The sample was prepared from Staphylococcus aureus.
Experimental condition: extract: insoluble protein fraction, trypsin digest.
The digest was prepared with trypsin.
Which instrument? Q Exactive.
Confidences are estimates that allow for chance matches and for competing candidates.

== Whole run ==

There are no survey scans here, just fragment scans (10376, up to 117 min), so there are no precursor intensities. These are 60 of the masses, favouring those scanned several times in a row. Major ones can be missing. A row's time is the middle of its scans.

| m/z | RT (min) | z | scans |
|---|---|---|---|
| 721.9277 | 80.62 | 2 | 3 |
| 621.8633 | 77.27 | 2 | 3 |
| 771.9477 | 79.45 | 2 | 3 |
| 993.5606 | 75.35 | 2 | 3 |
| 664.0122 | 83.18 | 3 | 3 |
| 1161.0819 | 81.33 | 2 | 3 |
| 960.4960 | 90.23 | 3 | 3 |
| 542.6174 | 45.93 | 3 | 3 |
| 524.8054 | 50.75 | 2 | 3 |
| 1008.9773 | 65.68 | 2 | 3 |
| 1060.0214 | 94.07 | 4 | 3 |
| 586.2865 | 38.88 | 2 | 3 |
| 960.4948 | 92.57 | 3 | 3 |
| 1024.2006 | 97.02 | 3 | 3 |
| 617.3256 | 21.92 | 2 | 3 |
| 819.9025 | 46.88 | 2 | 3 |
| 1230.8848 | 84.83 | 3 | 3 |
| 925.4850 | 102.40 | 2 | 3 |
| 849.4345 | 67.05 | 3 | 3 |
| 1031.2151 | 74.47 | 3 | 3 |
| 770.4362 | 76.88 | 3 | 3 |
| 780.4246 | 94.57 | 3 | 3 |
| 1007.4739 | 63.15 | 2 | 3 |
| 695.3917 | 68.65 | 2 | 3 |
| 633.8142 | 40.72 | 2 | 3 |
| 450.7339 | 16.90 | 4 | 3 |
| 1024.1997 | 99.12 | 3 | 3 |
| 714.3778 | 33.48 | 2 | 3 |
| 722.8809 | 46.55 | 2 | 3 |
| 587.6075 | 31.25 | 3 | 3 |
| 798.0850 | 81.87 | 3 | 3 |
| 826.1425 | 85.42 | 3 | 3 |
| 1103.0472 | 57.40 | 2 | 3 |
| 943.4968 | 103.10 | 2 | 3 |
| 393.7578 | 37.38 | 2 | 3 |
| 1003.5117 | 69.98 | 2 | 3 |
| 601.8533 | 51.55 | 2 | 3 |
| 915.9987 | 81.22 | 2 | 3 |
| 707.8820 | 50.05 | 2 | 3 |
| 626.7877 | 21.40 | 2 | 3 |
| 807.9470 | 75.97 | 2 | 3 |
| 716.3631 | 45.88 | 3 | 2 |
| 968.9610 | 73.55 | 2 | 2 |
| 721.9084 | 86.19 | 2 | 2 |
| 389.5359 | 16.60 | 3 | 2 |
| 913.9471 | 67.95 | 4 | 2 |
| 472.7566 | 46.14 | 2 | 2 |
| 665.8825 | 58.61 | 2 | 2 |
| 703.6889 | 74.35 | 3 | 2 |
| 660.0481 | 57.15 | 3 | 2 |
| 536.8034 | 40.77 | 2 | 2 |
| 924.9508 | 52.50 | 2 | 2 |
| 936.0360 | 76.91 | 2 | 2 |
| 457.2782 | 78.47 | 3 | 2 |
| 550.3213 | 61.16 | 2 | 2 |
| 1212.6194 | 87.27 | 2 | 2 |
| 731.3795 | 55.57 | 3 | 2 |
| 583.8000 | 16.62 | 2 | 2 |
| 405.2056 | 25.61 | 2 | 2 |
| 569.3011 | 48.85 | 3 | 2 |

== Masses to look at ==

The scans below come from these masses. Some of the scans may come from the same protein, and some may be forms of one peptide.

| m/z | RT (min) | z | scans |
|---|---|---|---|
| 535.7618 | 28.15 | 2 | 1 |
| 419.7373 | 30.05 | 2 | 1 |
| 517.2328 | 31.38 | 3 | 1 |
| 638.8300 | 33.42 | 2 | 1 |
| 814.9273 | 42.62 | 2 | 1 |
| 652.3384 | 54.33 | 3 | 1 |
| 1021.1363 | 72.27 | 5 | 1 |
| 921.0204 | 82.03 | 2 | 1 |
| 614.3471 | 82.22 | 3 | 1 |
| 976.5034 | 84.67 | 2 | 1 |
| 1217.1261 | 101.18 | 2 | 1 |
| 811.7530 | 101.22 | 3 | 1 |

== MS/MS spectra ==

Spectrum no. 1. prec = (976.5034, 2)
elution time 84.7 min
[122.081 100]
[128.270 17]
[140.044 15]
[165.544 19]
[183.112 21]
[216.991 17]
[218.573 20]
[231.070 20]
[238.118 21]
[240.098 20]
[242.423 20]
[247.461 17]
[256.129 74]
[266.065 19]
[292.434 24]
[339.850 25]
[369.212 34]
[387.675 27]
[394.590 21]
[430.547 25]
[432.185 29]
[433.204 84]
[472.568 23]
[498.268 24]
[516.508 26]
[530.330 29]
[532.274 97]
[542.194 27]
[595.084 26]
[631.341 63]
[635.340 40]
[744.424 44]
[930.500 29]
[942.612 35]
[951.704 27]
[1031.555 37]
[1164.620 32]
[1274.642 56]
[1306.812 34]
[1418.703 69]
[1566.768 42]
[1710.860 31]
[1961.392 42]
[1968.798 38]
Sequence: ATTLFGSGWTWLVVNDGK
Match confidence: 90%
Peak assignments:
[122.081 100] <?>
[128.270 17] <?>
[140.044 15] <?>
[165.544 19] <?>
[183.112 21] <?>
[216.991 17] <?>
[218.573 20] <?>
[231.070 20] <?>
[238.118 21] <?>
[240.098 20] <?>
[242.423 20] <?>
[247.461 17] <?>
[256.129 74] <b3-18>
[266.065 19] <?>
[292.434 24] <?>
[339.850 25] <?>
[369.212 34] <b4-18>
[387.675 27] <?>
[394.590 21] <?>
[430.547 25] <?>
[432.185 29] <internal-SGWT>
[433.204 84] <y4>
[472.568 23] <?>
[498.268 24] <?>
[516.508 26] <?>
[530.330 29] <?>
[532.274 97] <y5>
[542.194 27] <?>
[595.084 26] <?>
[631.341 63] <y6>
[635.340 40] <?>
[744.424 44] <y7>
[930.500 29] <y8>
[942.612 35] <?>
[951.704 27] <?>
[1031.555 37] <y9>
[1164.620 32] <?>
[1274.642 56] <y11>
[1306.812 34] <?>
[1418.703 69] <y13>
[1566.768 42] <?>
[1710.860 31] <?>
[1961.392 42] <?>
[1968.798 38] <?>

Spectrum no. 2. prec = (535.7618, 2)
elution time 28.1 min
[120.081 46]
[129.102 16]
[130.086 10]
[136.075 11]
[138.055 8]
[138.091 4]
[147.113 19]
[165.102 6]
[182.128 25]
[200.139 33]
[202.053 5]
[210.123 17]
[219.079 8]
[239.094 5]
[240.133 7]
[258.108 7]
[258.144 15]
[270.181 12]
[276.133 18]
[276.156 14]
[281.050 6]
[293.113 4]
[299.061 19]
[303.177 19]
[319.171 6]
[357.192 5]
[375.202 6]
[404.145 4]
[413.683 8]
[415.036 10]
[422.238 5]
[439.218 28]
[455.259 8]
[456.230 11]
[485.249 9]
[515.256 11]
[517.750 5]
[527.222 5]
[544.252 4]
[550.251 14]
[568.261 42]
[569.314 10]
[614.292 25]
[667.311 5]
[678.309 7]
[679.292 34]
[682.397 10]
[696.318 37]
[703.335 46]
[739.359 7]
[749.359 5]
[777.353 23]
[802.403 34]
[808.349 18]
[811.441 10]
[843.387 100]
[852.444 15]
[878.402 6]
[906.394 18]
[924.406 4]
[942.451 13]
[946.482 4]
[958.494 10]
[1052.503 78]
Sequence: QVFQEYEK
Match confidence: 99%
Peak assignments:
[120.081 46] <immonium F>
[129.102 16] <y1-18>
[130.086 10] <y1-17>
[136.075 11] <immonium Y>
[138.055 8] <?>
[138.091 4] <?>
[147.113 19] <y1>
[165.102 6] <?>
[182.128 25] <?>
[200.139 33] <a2>
[202.053 5] <?>
[210.123 17] <b2-18>
[219.079 8] <?>
[239.094 5] <?>
[240.133 7] <?>
[258.108 7] <internal-QE>
[258.144 15] <y2-18>
[270.181 12] <?>
[276.133 18] <internal-FQ>
[276.156 14] <y2>
[281.050 6] <?>
[293.113 4] <internal-EY>
[299.061 19] <?>
[303.177 19] <?>
[319.171 6] <?>
[357.192 5] <b3-18>
[375.202 6] <b3>
[404.145 4] <?>
[413.683 8] <y6-17(2+)>
[415.036 10] <?>
[422.238 5] <?>
[439.218 28] <y3>
[455.259 8] <?>
[456.230 11] <?>
[485.249 9] <b4-18>
[515.256 11] <?>
[517.750 5] <?>
[527.222 5] <?>
[544.252 4] <?>
[550.251 14] <y4-18>
[568.261 42] <y4>
[569.314 10] <?>
[614.292 25] <b5-18>
[667.311 5] <?>
[678.309 7] <y5-18>
[679.292 34] <y5-17>
[682.397 10] <?>
[696.318 37] <y5>
[703.335 46] <?>
[739.359 7] <?>
[749.359 5] <?>
[777.353 23] <b6-18>
[802.403 34] <?>
[808.349 18] <?>
[811.441 10] <?>
[843.387 100] <y6>
[852.444 15] <?>
[878.402 6] <?>
[906.394 18] <b7-18>
[924.406 4] <b7>
[942.451 13] <y7>
[946.482 4] <?>
[958.494 10] <?>
[1052.503 78] <?>

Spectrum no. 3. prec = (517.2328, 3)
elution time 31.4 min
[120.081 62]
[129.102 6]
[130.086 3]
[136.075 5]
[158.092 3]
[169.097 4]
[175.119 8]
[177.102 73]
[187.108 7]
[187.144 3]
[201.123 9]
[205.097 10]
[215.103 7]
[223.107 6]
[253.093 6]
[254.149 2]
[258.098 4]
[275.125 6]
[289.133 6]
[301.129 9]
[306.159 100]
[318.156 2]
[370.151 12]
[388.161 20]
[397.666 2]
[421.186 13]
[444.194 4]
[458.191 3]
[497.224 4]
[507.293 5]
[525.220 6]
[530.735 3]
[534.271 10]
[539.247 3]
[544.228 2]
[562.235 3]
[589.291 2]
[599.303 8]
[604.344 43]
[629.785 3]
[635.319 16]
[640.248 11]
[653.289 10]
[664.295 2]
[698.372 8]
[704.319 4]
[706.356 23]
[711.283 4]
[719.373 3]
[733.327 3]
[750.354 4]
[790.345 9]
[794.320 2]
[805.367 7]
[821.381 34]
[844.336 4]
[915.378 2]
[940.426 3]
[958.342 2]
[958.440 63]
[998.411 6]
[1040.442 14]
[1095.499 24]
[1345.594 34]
Sequence: GFSYHHDATLDMR
Match confidence: 99%
Peak assignments:
[120.081 62] <immonium F>
[129.102 6] <?>
[130.086 3] <?>
[136.075 5] <immonium Y>
[158.092 3] <y1-17>
[169.097 4] <?>
[175.119 8] <y1>
[177.102 73] <a2>
[187.108 7] <?>
[187.144 3] <?>
[201.123 9] <?>
[205.097 10] <b2>
[215.103 7] <?>
[223.107 6] <?>
[253.093 6] <internal-HD>
[254.149 2] <?>
[258.098 4] <?>
[275.125 6] <internal-HH>
[289.133 6] <y2-17>
[301.129 9] <internal-YH>
[306.159 100] <y2>
[318.156 2] <?>
[370.151 12] <internal-SYH-18>
[388.161 20] <internal-SYH>
[397.666 2] <?>
[421.186 13] <y3>
[444.194 4] <?>
[458.191 3] <b8(2+)>
[497.224 4] <?>
[507.293 5] <?>
[525.220 6] <internal-SYHH>
[530.735 3] <?>
[534.271 10] <y4>
[539.247 3] <y9-18(2+)>
[544.228 2] <?>
[562.235 3] <?>
[589.291 2] <?>
[599.303 8] <?>
[604.344 43] <?>
[629.785 3] <y10(2+)>
[635.319 16] <y5>
[640.248 11] <?>
[653.289 10] <?>
[664.295 2] <y11-18(2+)>
[698.372 8] <?>
[704.319 4] <?>
[706.356 23] <y6>
[711.283 4] <?>
[719.373 3] <?>
[733.327 3] <?>
[750.354 4] <?>
[790.345 9] <?>
[794.320 2] <?>
[805.367 7] <?>
[821.381 34] <y7>
[844.336 4] <b7>
[915.378 2] <b8>
[940.426 3] <y8-18>
[958.342 2] <?>
[958.440 63] <y8>
[998.411 6] <b9-18>
[1040.442 14] <?>
[1095.499 24] <y9>
[1345.594 34] <y11>

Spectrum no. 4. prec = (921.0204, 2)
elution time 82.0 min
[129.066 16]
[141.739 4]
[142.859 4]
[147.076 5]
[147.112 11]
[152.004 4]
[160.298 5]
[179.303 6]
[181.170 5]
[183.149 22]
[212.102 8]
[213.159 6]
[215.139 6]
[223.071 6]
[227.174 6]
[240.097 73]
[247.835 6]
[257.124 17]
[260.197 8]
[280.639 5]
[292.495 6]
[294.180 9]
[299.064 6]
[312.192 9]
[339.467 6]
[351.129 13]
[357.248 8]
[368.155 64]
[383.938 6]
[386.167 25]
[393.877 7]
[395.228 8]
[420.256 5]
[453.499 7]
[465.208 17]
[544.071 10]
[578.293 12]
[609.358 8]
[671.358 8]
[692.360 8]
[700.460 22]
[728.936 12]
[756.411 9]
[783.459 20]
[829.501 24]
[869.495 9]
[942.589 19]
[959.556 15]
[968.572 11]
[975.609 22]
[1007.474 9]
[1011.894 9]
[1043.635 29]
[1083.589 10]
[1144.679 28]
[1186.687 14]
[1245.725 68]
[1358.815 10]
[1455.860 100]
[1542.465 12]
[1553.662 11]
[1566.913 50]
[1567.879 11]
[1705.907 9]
Sequence: EQQPITTTLELVDIIK
Match confidence: 99%
Peak assignments:
[129.066 16] <?>
[141.739 4] <?>
[142.859 4] <?>
[147.076 5] <?>
[147.112 11] <y1>
[152.004 4] <?>
[160.298 5] <?>
[179.303 6] <?>
[181.170 5] <?>
[183.149 22] <?>
[212.102 8] <?>
[213.159 6] <internal-LV>
[215.139 6] <internal-IT>
[223.071 6] <?>
[227.174 6] <internal-II>
[240.097 73] <b2-18>
[247.835 6] <?>
[257.124 17] <internal-QQ>
[260.197 8] <y2>
[280.639 5] <?>
[292.495 6] <?>
[294.180 9] <internal-PIT-18>
[299.064 6] <?>
[312.192 9] <internal-PIT>
[339.467 6] <?>
[351.129 13] <?>
[357.248 8] <?>
[368.155 64] <b3-18>
[383.938 6] <?>
[386.167 25] <b3>
[393.877 7] <?>
[395.228 8] <?>
[420.256 5] <?>
[453.499 7] <?>
[465.208 17] <b4-18>
[544.071 10] <?>
[578.293 12] <b5-18>
[609.358 8] <?>
[671.358 8] <?>
[692.360 8] <?>
[700.460 22] <y6>
[728.936 12] <?>
[756.411 9] <?>
[783.459 20] <y14-18(2+)>
[829.501 24] <y7>
[869.495 9] <?>
[942.589 19] <y8>
[959.556 15] <?>
[968.572 11] <?>
[975.609 22] <?>
[1007.474 9] <?>
[1011.894 9] <?>
[1043.635 29] <y9>
[1083.589 10] <?>
[1144.679 28] <y10>
[1186.687 14] <?>
[1245.725 68] <y11>
[1358.815 10] <y12>
[1455.860 100] <y13>
[1542.465 12] <?>
[1553.662 11] <?>
[1566.913 50] <?>
[1567.879 11] <?>
[1705.907 9] <?>

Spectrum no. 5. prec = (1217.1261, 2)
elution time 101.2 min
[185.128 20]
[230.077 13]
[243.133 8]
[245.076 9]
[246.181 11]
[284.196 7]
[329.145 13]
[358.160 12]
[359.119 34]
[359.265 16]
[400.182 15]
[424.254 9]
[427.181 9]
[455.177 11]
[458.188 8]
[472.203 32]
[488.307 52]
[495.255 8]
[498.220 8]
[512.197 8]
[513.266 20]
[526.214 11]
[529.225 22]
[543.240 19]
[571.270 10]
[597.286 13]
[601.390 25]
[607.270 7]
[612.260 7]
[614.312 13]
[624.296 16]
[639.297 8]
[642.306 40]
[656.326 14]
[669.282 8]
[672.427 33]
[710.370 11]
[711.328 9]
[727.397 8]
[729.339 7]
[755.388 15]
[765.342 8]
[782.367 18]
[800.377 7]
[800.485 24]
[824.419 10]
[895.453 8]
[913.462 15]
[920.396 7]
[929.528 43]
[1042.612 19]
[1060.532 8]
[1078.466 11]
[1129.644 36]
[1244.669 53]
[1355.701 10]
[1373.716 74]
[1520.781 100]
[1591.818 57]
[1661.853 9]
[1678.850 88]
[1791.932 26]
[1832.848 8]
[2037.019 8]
Sequence: IAVNDELSAFEDSIEQAIELVK
Match confidence: 99%
Peak assignments:
[185.128 20] <b2>
[230.077 13] <internal-ND>
[243.133 8] <internal-EL>
[245.076 9] <internal-DE>
[246.181 11] <y2>
[284.196 7] <b3>
[329.145 13] <internal-VND>
[358.160 12] <internal-DEL>
[359.119 34] <internal-NDE>
[359.265 16] <y3>
[400.182 15] <internal-AVND>
[424.254 9] <?>
[427.181 9] <?>
[455.177 11] <?>
[458.188 8] <internal-VNDE>
[472.203 32] <internal-NDEL>
[488.307 52] <y4>
[495.255 8] <b5-18>
[498.220 8] <?>
[512.197 8] <?>
[513.266 20] <b5>
[526.214 11] <?>
[529.225 22] <?>
[543.240 19] <?>
[571.270 10] <?>
[597.286 13] <?>
[601.390 25] <y5>
[607.270 7] <?>
[612.260 7] <?>
[614.312 13] <a6>
[624.296 16] <b6-18>
[639.297 8] <?>
[642.306 40] <b6>
[656.326 14] <?>
[669.282 8] <?>
[672.427 33] <y6>
[710.370 11] <?>
[711.328 9] <?>
[727.397 8] <a7>
[729.339 7] <?>
[755.388 15] <b7>
[765.342 8] <?>
[782.367 18] <?>
[800.377 7] <?>
[800.485 24] <y7>
[824.419 10] <b8-18>
[895.453 8] <b9-18>
[913.462 15] <b9>
[920.396 7] <?>
[929.528 43] <y8>
[1042.612 19] <y9>
[1060.532 8] <b10>
[1078.466 11] <?>
[1129.644 36] <y10>
[1244.669 53] <y11>
[1355.701 10] <y12-18>
[1373.716 74] <y12>
[1520.781 100] <y13>
[1591.818 57] <y14>
[1661.853 9] <?>
[1678.850 88] <y15>
[1791.932 26] <y16>
[1832.848 8] <b17>
[2037.019 8] <?>

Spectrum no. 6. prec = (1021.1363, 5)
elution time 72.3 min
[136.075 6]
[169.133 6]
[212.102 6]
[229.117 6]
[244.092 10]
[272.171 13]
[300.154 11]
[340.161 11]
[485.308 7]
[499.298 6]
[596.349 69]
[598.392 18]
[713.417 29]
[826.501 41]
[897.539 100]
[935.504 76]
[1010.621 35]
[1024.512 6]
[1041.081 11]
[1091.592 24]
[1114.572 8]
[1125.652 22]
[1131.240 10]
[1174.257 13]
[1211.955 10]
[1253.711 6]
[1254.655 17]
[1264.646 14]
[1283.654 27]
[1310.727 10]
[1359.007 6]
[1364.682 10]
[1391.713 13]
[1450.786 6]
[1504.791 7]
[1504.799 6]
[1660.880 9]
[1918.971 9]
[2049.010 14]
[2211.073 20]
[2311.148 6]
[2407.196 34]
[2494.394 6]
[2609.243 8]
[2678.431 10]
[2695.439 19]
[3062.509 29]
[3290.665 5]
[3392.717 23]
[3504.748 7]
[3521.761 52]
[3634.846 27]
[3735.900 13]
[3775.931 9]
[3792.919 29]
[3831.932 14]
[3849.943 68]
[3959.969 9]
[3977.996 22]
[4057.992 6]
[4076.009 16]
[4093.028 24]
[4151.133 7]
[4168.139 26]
Sequence: none found

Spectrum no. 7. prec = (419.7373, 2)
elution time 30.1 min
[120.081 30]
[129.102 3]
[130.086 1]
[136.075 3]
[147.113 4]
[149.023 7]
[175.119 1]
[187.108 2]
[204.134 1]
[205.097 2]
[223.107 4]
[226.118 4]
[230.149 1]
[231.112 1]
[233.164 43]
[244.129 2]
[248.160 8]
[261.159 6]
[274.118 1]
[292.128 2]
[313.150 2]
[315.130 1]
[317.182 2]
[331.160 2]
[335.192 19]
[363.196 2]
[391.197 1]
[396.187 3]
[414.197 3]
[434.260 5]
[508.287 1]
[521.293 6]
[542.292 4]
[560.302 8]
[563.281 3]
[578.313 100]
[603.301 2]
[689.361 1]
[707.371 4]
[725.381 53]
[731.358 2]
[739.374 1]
Sequence: LFGSVSTK
Match confidence: 99%
Peak assignments:
[120.081 30] <immonium F>
[129.102 3] <y1-18>
[130.086 1] <y1-17>
[136.075 3] <?>
[147.113 4] <y1>
[149.023 7] <?>
[175.119 1] <?>
[187.108 2] <internal-SV>
[204.134 1] <?>
[205.097 2] <internal-FG>
[223.107 4] <?>
[226.118 4] <internal-GSV-18>
[230.149 1] <y2-18>
[231.112 1] <?>
[233.164 43] <a2>
[244.129 2] <internal-GSV>
[248.160 8] <y2>
[261.159 6] <b2>
[274.118 1] <internal-FGS-18>
[292.128 2] <internal-FGS>
[313.150 2] <?>
[315.130 1] <?>
[317.182 2] <y3-18>
[331.160 2] <internal-GSVS>
[335.192 19] <y3>
[363.196 2] <y7(2+)>
[391.197 1] <internal-FGSV>
[396.187 3] <?>
[414.197 3] <?>
[434.260 5] <y4>
[508.287 1] <?>
[521.293 6] <y5>
[542.292 4] <?>
[560.302 8] <y6-18>
[563.281 3] <?>
[578.313 100] <y6>
[603.301 2] <?>
[689.361 1] <?>
[707.371 4] <y7-18>
[725.381 53] <y7>
[731.358 2] <?>
[739.374 1] <?>

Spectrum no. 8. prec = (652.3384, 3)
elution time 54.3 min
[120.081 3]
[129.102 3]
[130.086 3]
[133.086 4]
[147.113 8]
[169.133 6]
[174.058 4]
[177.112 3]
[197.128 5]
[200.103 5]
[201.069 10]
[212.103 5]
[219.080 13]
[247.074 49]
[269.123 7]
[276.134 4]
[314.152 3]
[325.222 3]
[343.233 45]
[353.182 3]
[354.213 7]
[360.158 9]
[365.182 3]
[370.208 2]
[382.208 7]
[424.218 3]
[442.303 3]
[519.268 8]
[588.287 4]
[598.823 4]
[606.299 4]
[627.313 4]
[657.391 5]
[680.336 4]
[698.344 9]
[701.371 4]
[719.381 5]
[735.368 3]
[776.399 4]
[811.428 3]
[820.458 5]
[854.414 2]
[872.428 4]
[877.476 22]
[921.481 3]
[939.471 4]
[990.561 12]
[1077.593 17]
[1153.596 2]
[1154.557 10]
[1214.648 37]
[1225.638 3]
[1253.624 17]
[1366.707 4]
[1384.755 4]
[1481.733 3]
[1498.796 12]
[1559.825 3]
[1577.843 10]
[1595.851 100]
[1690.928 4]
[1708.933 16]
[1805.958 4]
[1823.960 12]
Sequence: MDLPNGIHSLGYTNVPVK
Match confidence: 99%
Peak assignments:
[120.081 3] <?>
[129.102 3] <y1-18>
[130.086 3] <y1-17>
[133.086 4] <?>
[147.113 8] <y1>
[169.133 6] <internal-VP-28>
[174.058 4] <?>
[177.112 3] <?>
[197.128 5] <internal-VP>
[200.103 5] <?>
[201.069 10] <?>
[212.103 5] <internal-PN>
[219.080 13] <a2>
[247.074 49] <b2>
[269.123 7] <internal-PNG>
[276.134 4] <?>
[314.152 3] <?>
[325.222 3] <y3-18>
[343.233 45] <y3>
[353.182 3] <?>
[354.213 7] <?>
[360.158 9] <b3>
[365.182 3] <?>
[370.208 2] <?>
[382.208 7] <internal-LPNG>
[424.218 3] <?>
[442.303 3] <y4>
[519.268 8] <internal-PNGIH>
[588.287 4] <?>
[598.823 4] <y11-18(2+)>
[606.299 4] <internal-PNGIHS>
[627.313 4] <?>
[657.391 5] <y6>
[680.336 4] <?>
[698.344 9] <?>
[701.371 4] <?>
[719.381 5] <?>
[735.368 3] <?>
[776.399 4] <?>
[811.428 3] <?>
[820.458 5] <y7>
[854.414 2] <?>
[872.428 4] <?>
[877.476 22] <y8>
[921.481 3] <?>
[939.471 4] <?>
[990.561 12] <y9>
[1077.593 17] <y10>
[1153.596 2] <?>
[1154.557 10] <?>
[1214.648 37] <y11>
[1225.638 3] <?>
[1253.624 17] <?>
[1366.707 4] <?>
[1384.755 4] <y13>
[1481.733 3] <?>
[1498.796 12] <y14>
[1559.825 3] <?>
[1577.843 10] <y15-18>
[1595.851 100] <y15>
[1690.928 4] <y16-18>
[1708.933 16] <y16>
[1805.958 4] <y17-18>
[1823.960 12] <y17>

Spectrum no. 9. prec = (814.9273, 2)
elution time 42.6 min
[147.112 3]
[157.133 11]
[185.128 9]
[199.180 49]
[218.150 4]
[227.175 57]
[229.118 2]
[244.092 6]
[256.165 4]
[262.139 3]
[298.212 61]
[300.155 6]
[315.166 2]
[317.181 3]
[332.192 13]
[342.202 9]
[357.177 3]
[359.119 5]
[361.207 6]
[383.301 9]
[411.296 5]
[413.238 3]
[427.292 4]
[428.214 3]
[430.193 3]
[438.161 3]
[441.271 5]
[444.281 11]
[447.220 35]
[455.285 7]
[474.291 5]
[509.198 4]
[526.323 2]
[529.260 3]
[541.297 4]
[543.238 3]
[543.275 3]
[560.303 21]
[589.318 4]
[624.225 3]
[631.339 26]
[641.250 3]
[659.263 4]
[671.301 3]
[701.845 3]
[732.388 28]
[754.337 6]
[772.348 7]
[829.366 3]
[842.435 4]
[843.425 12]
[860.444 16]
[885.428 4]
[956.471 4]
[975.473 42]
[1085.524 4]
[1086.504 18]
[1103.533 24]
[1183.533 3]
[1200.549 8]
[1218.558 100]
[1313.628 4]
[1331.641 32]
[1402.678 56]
Sequence: LIAIDQDQTAIDNAK
Match confidence: 50%
Could also be: LLAIDQDQTAIDNAK, 50%
The I/L forms fit the peaks equally well.
Peak assignments for the leading candidate:
[147.112 3] <y1>
[157.133 11] <internal-IA-28>
[185.128 9] <internal-IA>
[199.180 49] <a2>
[218.150 4] <y2>
[227.175 57] <b2>
[229.118 2] <internal-ID>
[244.092 6] <internal-DQ>
[256.165 4] <?>
[262.139 3] <?>
[298.212 61] <b3>
[300.155 6] <internal-AID>
[315.166 2] <y3-17>
[317.181 3] <?>
[332.192 13] <y3>
[342.202 9] <?>
[357.177 3] <internal-IDQ>
[359.119 5] <internal-DQD>
[361.207 6] <?>
[383.301 9] <a4>
[411.296 5] <b4>
[413.238 3] <internal-IAID>
[427.292 4] <?>
[428.214 3] <internal-AIDQ>
[430.193 3] <y4-17>
[438.161 3] <?>
[441.271 5] <?>
[444.281 11] <?>
[447.220 35] <y4>
[455.285 7] <?>
[474.291 5] <?>
[509.198 4] <?>
[526.323 2] <b5>
[529.260 3] <?>
[541.297 4] <?>
[543.238 3] <?>
[543.275 3] <y5-17>
[560.303 21] <y5>
[589.318 4] <?>
[624.225 3] <?>
[631.339 26] <y6>
[641.250 3] <?>
[659.263 4] <?>
[671.301 3] <?>
[701.845 3] <y13(2+)>
[732.388 28] <y7>
[754.337 6] <?>
[772.348 7] <?>
[829.366 3] <?>
[842.435 4] <y8-18>
[843.425 12] <y8-17>
[860.444 16] <y8>
[885.428 4] <?>
[956.471 4] <?>
[975.473 42] <y9>
[1085.524 4] <y10-18>
[1086.504 18] <y10-17>
[1103.533 24] <y10>
[1183.533 3] <?>
[1200.549 8] <y11-18>
[1218.558 100] <y11>
[1313.628 4] <y12-18>
[1331.641 32] <y12>
[1402.678 56] <y13>

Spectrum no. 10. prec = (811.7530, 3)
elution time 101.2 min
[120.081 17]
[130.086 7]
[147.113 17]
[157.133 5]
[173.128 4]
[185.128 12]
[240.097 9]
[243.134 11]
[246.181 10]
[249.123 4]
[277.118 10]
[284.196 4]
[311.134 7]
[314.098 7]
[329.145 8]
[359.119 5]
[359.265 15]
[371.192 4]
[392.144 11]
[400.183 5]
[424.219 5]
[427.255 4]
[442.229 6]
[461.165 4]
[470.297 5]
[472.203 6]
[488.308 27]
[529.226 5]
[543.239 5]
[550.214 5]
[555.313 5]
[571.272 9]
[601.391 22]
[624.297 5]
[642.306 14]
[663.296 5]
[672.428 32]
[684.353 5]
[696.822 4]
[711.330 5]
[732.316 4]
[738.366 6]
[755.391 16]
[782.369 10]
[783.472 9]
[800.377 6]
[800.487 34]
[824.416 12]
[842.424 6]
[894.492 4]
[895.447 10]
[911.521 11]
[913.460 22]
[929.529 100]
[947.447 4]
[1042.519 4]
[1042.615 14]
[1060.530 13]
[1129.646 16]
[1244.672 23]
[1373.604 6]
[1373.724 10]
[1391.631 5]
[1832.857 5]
The same neutral mass as scan 5, at another charge and at about the same time. Shared peaks include scan 5's y5, y6, y7, y8, y9, y10, y11 and y12.
Sequence: IAVNDELSAFEDSIEQAIELVK
Match confidence: 99%
Peak assignments:
[120.081 17] <immonium F>
[130.086 7] <y1-17>
[147.113 17] <y1>
[157.133 5] <a2>
[173.128 4] <?>
[185.128 12] <b2>
[240.097 9] <?>
[243.134 11] <internal-EL>
[246.181 10] <y2>
[249.123 4] <internal-FE-28>
[277.118 10] <internal-FE>
[284.196 4] <b3>
[311.134 7] <?>
[314.098 7] <?>
[329.145 8] <internal-VND>
[359.119 5] <internal-NDE>
[359.265 15] <y3>
[371.192 4] <internal-IEQ>
[392.144 11] <internal-FED>
[400.183 5] <internal-AVND>
[424.219 5] <?>
[427.255 4] <internal-AIEL>
[442.229 6] <internal-IEQA>
[461.165 4] <?>
[470.297 5] <y4-18>
[472.203 6] <internal-NDEL>
[488.308 27] <y4>
[529.226 5] <?>
[543.239 5] <?>
[550.214 5] <?>
[555.313 5] <?>
[571.272 9] <?>
[601.391 22] <y5>
[624.297 5] <b6-18>
[642.306 14] <b6>
[663.296 5] <?>
[672.428 32] <y6>
[684.353 5] <?>
[696.822 4] <?>
[711.330 5] <?>
[732.316 4] <?>
[738.366 6] <b7-17>
[755.391 16] <b7>
[782.369 10] <?>
[783.472 9] <?>
[800.377 6] <?>
[800.487 34] <y7>
[824.416 12] <b8-18>
[842.424 6] <b8>
[894.492 4] <?>
[895.447 10] <b9-18>
[911.521 11] <y8-18>
[913.460 22] <b9>
[929.529 100] <y8>
[947.447 4] <?>
[1042.519 4] <b10-18>
[1042.615 14] <y9>
[1060.530 13] <b10>
[1129.646 16] <y10>
[1244.672 23] <y11>
[1373.604 6] <?>
[1373.724 10] <y12>
[1391.631 5] <b13>
[1832.857 5] <b17>

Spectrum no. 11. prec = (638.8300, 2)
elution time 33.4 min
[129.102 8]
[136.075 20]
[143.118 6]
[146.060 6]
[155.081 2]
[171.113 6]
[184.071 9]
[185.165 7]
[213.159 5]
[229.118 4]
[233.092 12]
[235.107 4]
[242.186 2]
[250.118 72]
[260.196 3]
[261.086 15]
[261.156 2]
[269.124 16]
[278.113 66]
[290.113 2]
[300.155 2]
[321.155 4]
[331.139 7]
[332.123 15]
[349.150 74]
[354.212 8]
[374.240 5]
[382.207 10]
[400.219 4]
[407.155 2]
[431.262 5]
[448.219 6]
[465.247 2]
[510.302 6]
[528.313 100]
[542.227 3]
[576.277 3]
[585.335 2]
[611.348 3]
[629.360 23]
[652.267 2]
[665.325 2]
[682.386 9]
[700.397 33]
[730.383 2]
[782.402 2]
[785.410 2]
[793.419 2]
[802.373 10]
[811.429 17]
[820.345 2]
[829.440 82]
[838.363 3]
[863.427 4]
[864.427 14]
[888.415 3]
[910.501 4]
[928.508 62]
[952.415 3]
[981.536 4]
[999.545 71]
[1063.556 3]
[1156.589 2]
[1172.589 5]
Sequence: NYAVEATPGNLK
Match confidence: 99%
Peak assignments:
[129.102 8] <y1-18>
[136.075 20] <immonium Y>
[143.118 6] <internal-AV-28>
[146.060 6] <?>
[155.081 2] <internal-PG>
[171.113 6] <internal-AV>
[184.071 9] <?>
[185.165 7] <?>
[213.159 5] <?>
[229.118 4] <internal-VE>
[233.092 12] <?>
[235.107 4] <internal-YA>
[242.186 2] <y2-18>
[250.118 72] <a2>
[260.196 3] <y2>
[261.086 15] <b2-17>
[261.156 2] <?>
[269.124 16] <internal-PGN>
[278.113 66] <b2>
[290.113 2] <?>
[300.155 2] <internal-AVE>
[321.155 4] <a3>
[331.139 7] <b3-18>
[332.123 15] <b3-17>
[349.150 74] <b3>
[354.212 8] <?>
[374.240 5] <y3>
[382.207 10] <internal-PGNL>
[400.219 4] <?>
[407.155 2] <?>
[431.262 5] <y4>
[448.219 6] <b4>
[465.247 2] <?>
[510.302 6] <?>
[528.313 100] <y5>
[542.227 3] <?>
[576.277 3] <?>
[585.335 2] <?>
[611.348 3] <y6-18>
[629.360 23] <y6>
[652.267 2] <?>
[665.325 2] <?>
[682.386 9] <y7-18>
[700.397 33] <y7>
[730.383 2] <?>
[782.402 2] <?>
[785.410 2] <?>
[793.419 2] <?>
[802.373 10] <?>
[811.429 17] <y8-18>
[820.345 2] <?>
[829.440 82] <y8>
[838.363 3] <?>
[863.427 4] <?>
[864.427 14] <?>
[888.415 3] <?>
[910.501 4] <y9-18>
[928.508 62] <y9>
[952.415 3] <?>
[981.536 4] <y10-18>
[999.545 71] <y10>
[1063.556 3] <?>
[1156.589 2] <?>
[1172.589 5] <?>

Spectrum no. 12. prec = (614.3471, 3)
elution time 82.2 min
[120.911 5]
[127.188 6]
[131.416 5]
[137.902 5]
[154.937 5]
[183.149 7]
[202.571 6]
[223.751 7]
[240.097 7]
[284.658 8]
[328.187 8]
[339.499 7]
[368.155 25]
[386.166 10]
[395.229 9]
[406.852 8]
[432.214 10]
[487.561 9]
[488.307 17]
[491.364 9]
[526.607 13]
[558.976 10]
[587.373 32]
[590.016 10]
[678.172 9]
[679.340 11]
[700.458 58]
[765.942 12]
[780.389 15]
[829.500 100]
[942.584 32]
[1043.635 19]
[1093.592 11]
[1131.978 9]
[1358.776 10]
Same neutral mass as scan 4, at another charge and at about the same time. Shared peaks include that scan's b3, y6, y7, y8 and y9.
Sequence: EQQPITTTLELVDIIK
Match confidence: 90%
Peak assignments:
[120.911 5] <?>
[127.188 6] <?>
[131.416 5] <?>
[137.902 5] <?>
[154.937 5] <?>
[183.149 7] <?>
[202.571 6] <?>
[223.751 7] <?>
[240.097 7] <b2-18>
[284.658 8] <?>
[328.187 8] <internal-LVD>
[339.499 7] <?>
[368.155 25] <b3-18>
[386.166 10] <b3>
[395.229 9] <?>
[406.852 8] <?>
[432.214 10] <?>
[487.561 9] <?>
[488.307 17] <y4>
[491.364 9] <?>
[526.607 13] <?>
[558.976 10] <?>
[587.373 32] <y5>
[590.016 10] <?>
[678.172 9] <?>
[679.340 11] <b6-18>
[700.458 58] <y6>
[765.942 12] <?>
[780.389 15] <b7-18>
[829.500 100] <y7>
[942.584 32] <y8>
[1043.635 19] <y9>
[1093.592 11] <?>
[1131.978 9] <?>
[1358.776 10] <?>

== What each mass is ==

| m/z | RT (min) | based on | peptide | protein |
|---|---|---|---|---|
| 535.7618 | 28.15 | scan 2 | QVFQEYEK | rsmH |
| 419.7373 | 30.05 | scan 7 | LFGSVSTK | rplI |
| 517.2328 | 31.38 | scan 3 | GFSYHHDATLDMR | rsmH |
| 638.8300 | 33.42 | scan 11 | NYAVEATPGNLK | rplI |
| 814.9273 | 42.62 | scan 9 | LIAIDQDQTAIDNAK (I or L uncertain) | rsmH |
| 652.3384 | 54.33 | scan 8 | MDLPNGIHSLGYTNVPVK | rplI |
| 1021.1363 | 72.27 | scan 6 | unlabelled | - |
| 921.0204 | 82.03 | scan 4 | EQQPITTTLELVDIIK | rsmH |
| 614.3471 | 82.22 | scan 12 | EQQPITTTLELVDIIK | rsmH |
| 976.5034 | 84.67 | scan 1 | ATTLFGSGWTWLVVNDGK | sodM |
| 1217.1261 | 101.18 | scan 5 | IAVNDELSAFEDSIEQAIELVK | rsmH |
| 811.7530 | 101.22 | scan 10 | IAVNDELSAFEDSIEQAIELVK | rsmH |

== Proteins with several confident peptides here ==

- Scans 2, 3, 4, 5, 9, 10 and 12: 5 peptides of Ribosomal RNA small subunit methyltransferase H (rsmH, P60485). These scans cover residues 48-62, 114-126, 172-187, 211-232 and 252-259 of its 311 residues.
- Scans 7, 8 and 11: 3 peptides of Large ribosomal subunit protein bL9 (rplI, P66317). These scans cover residues 34-45, 89-96 and 115-132 of its 148 residues.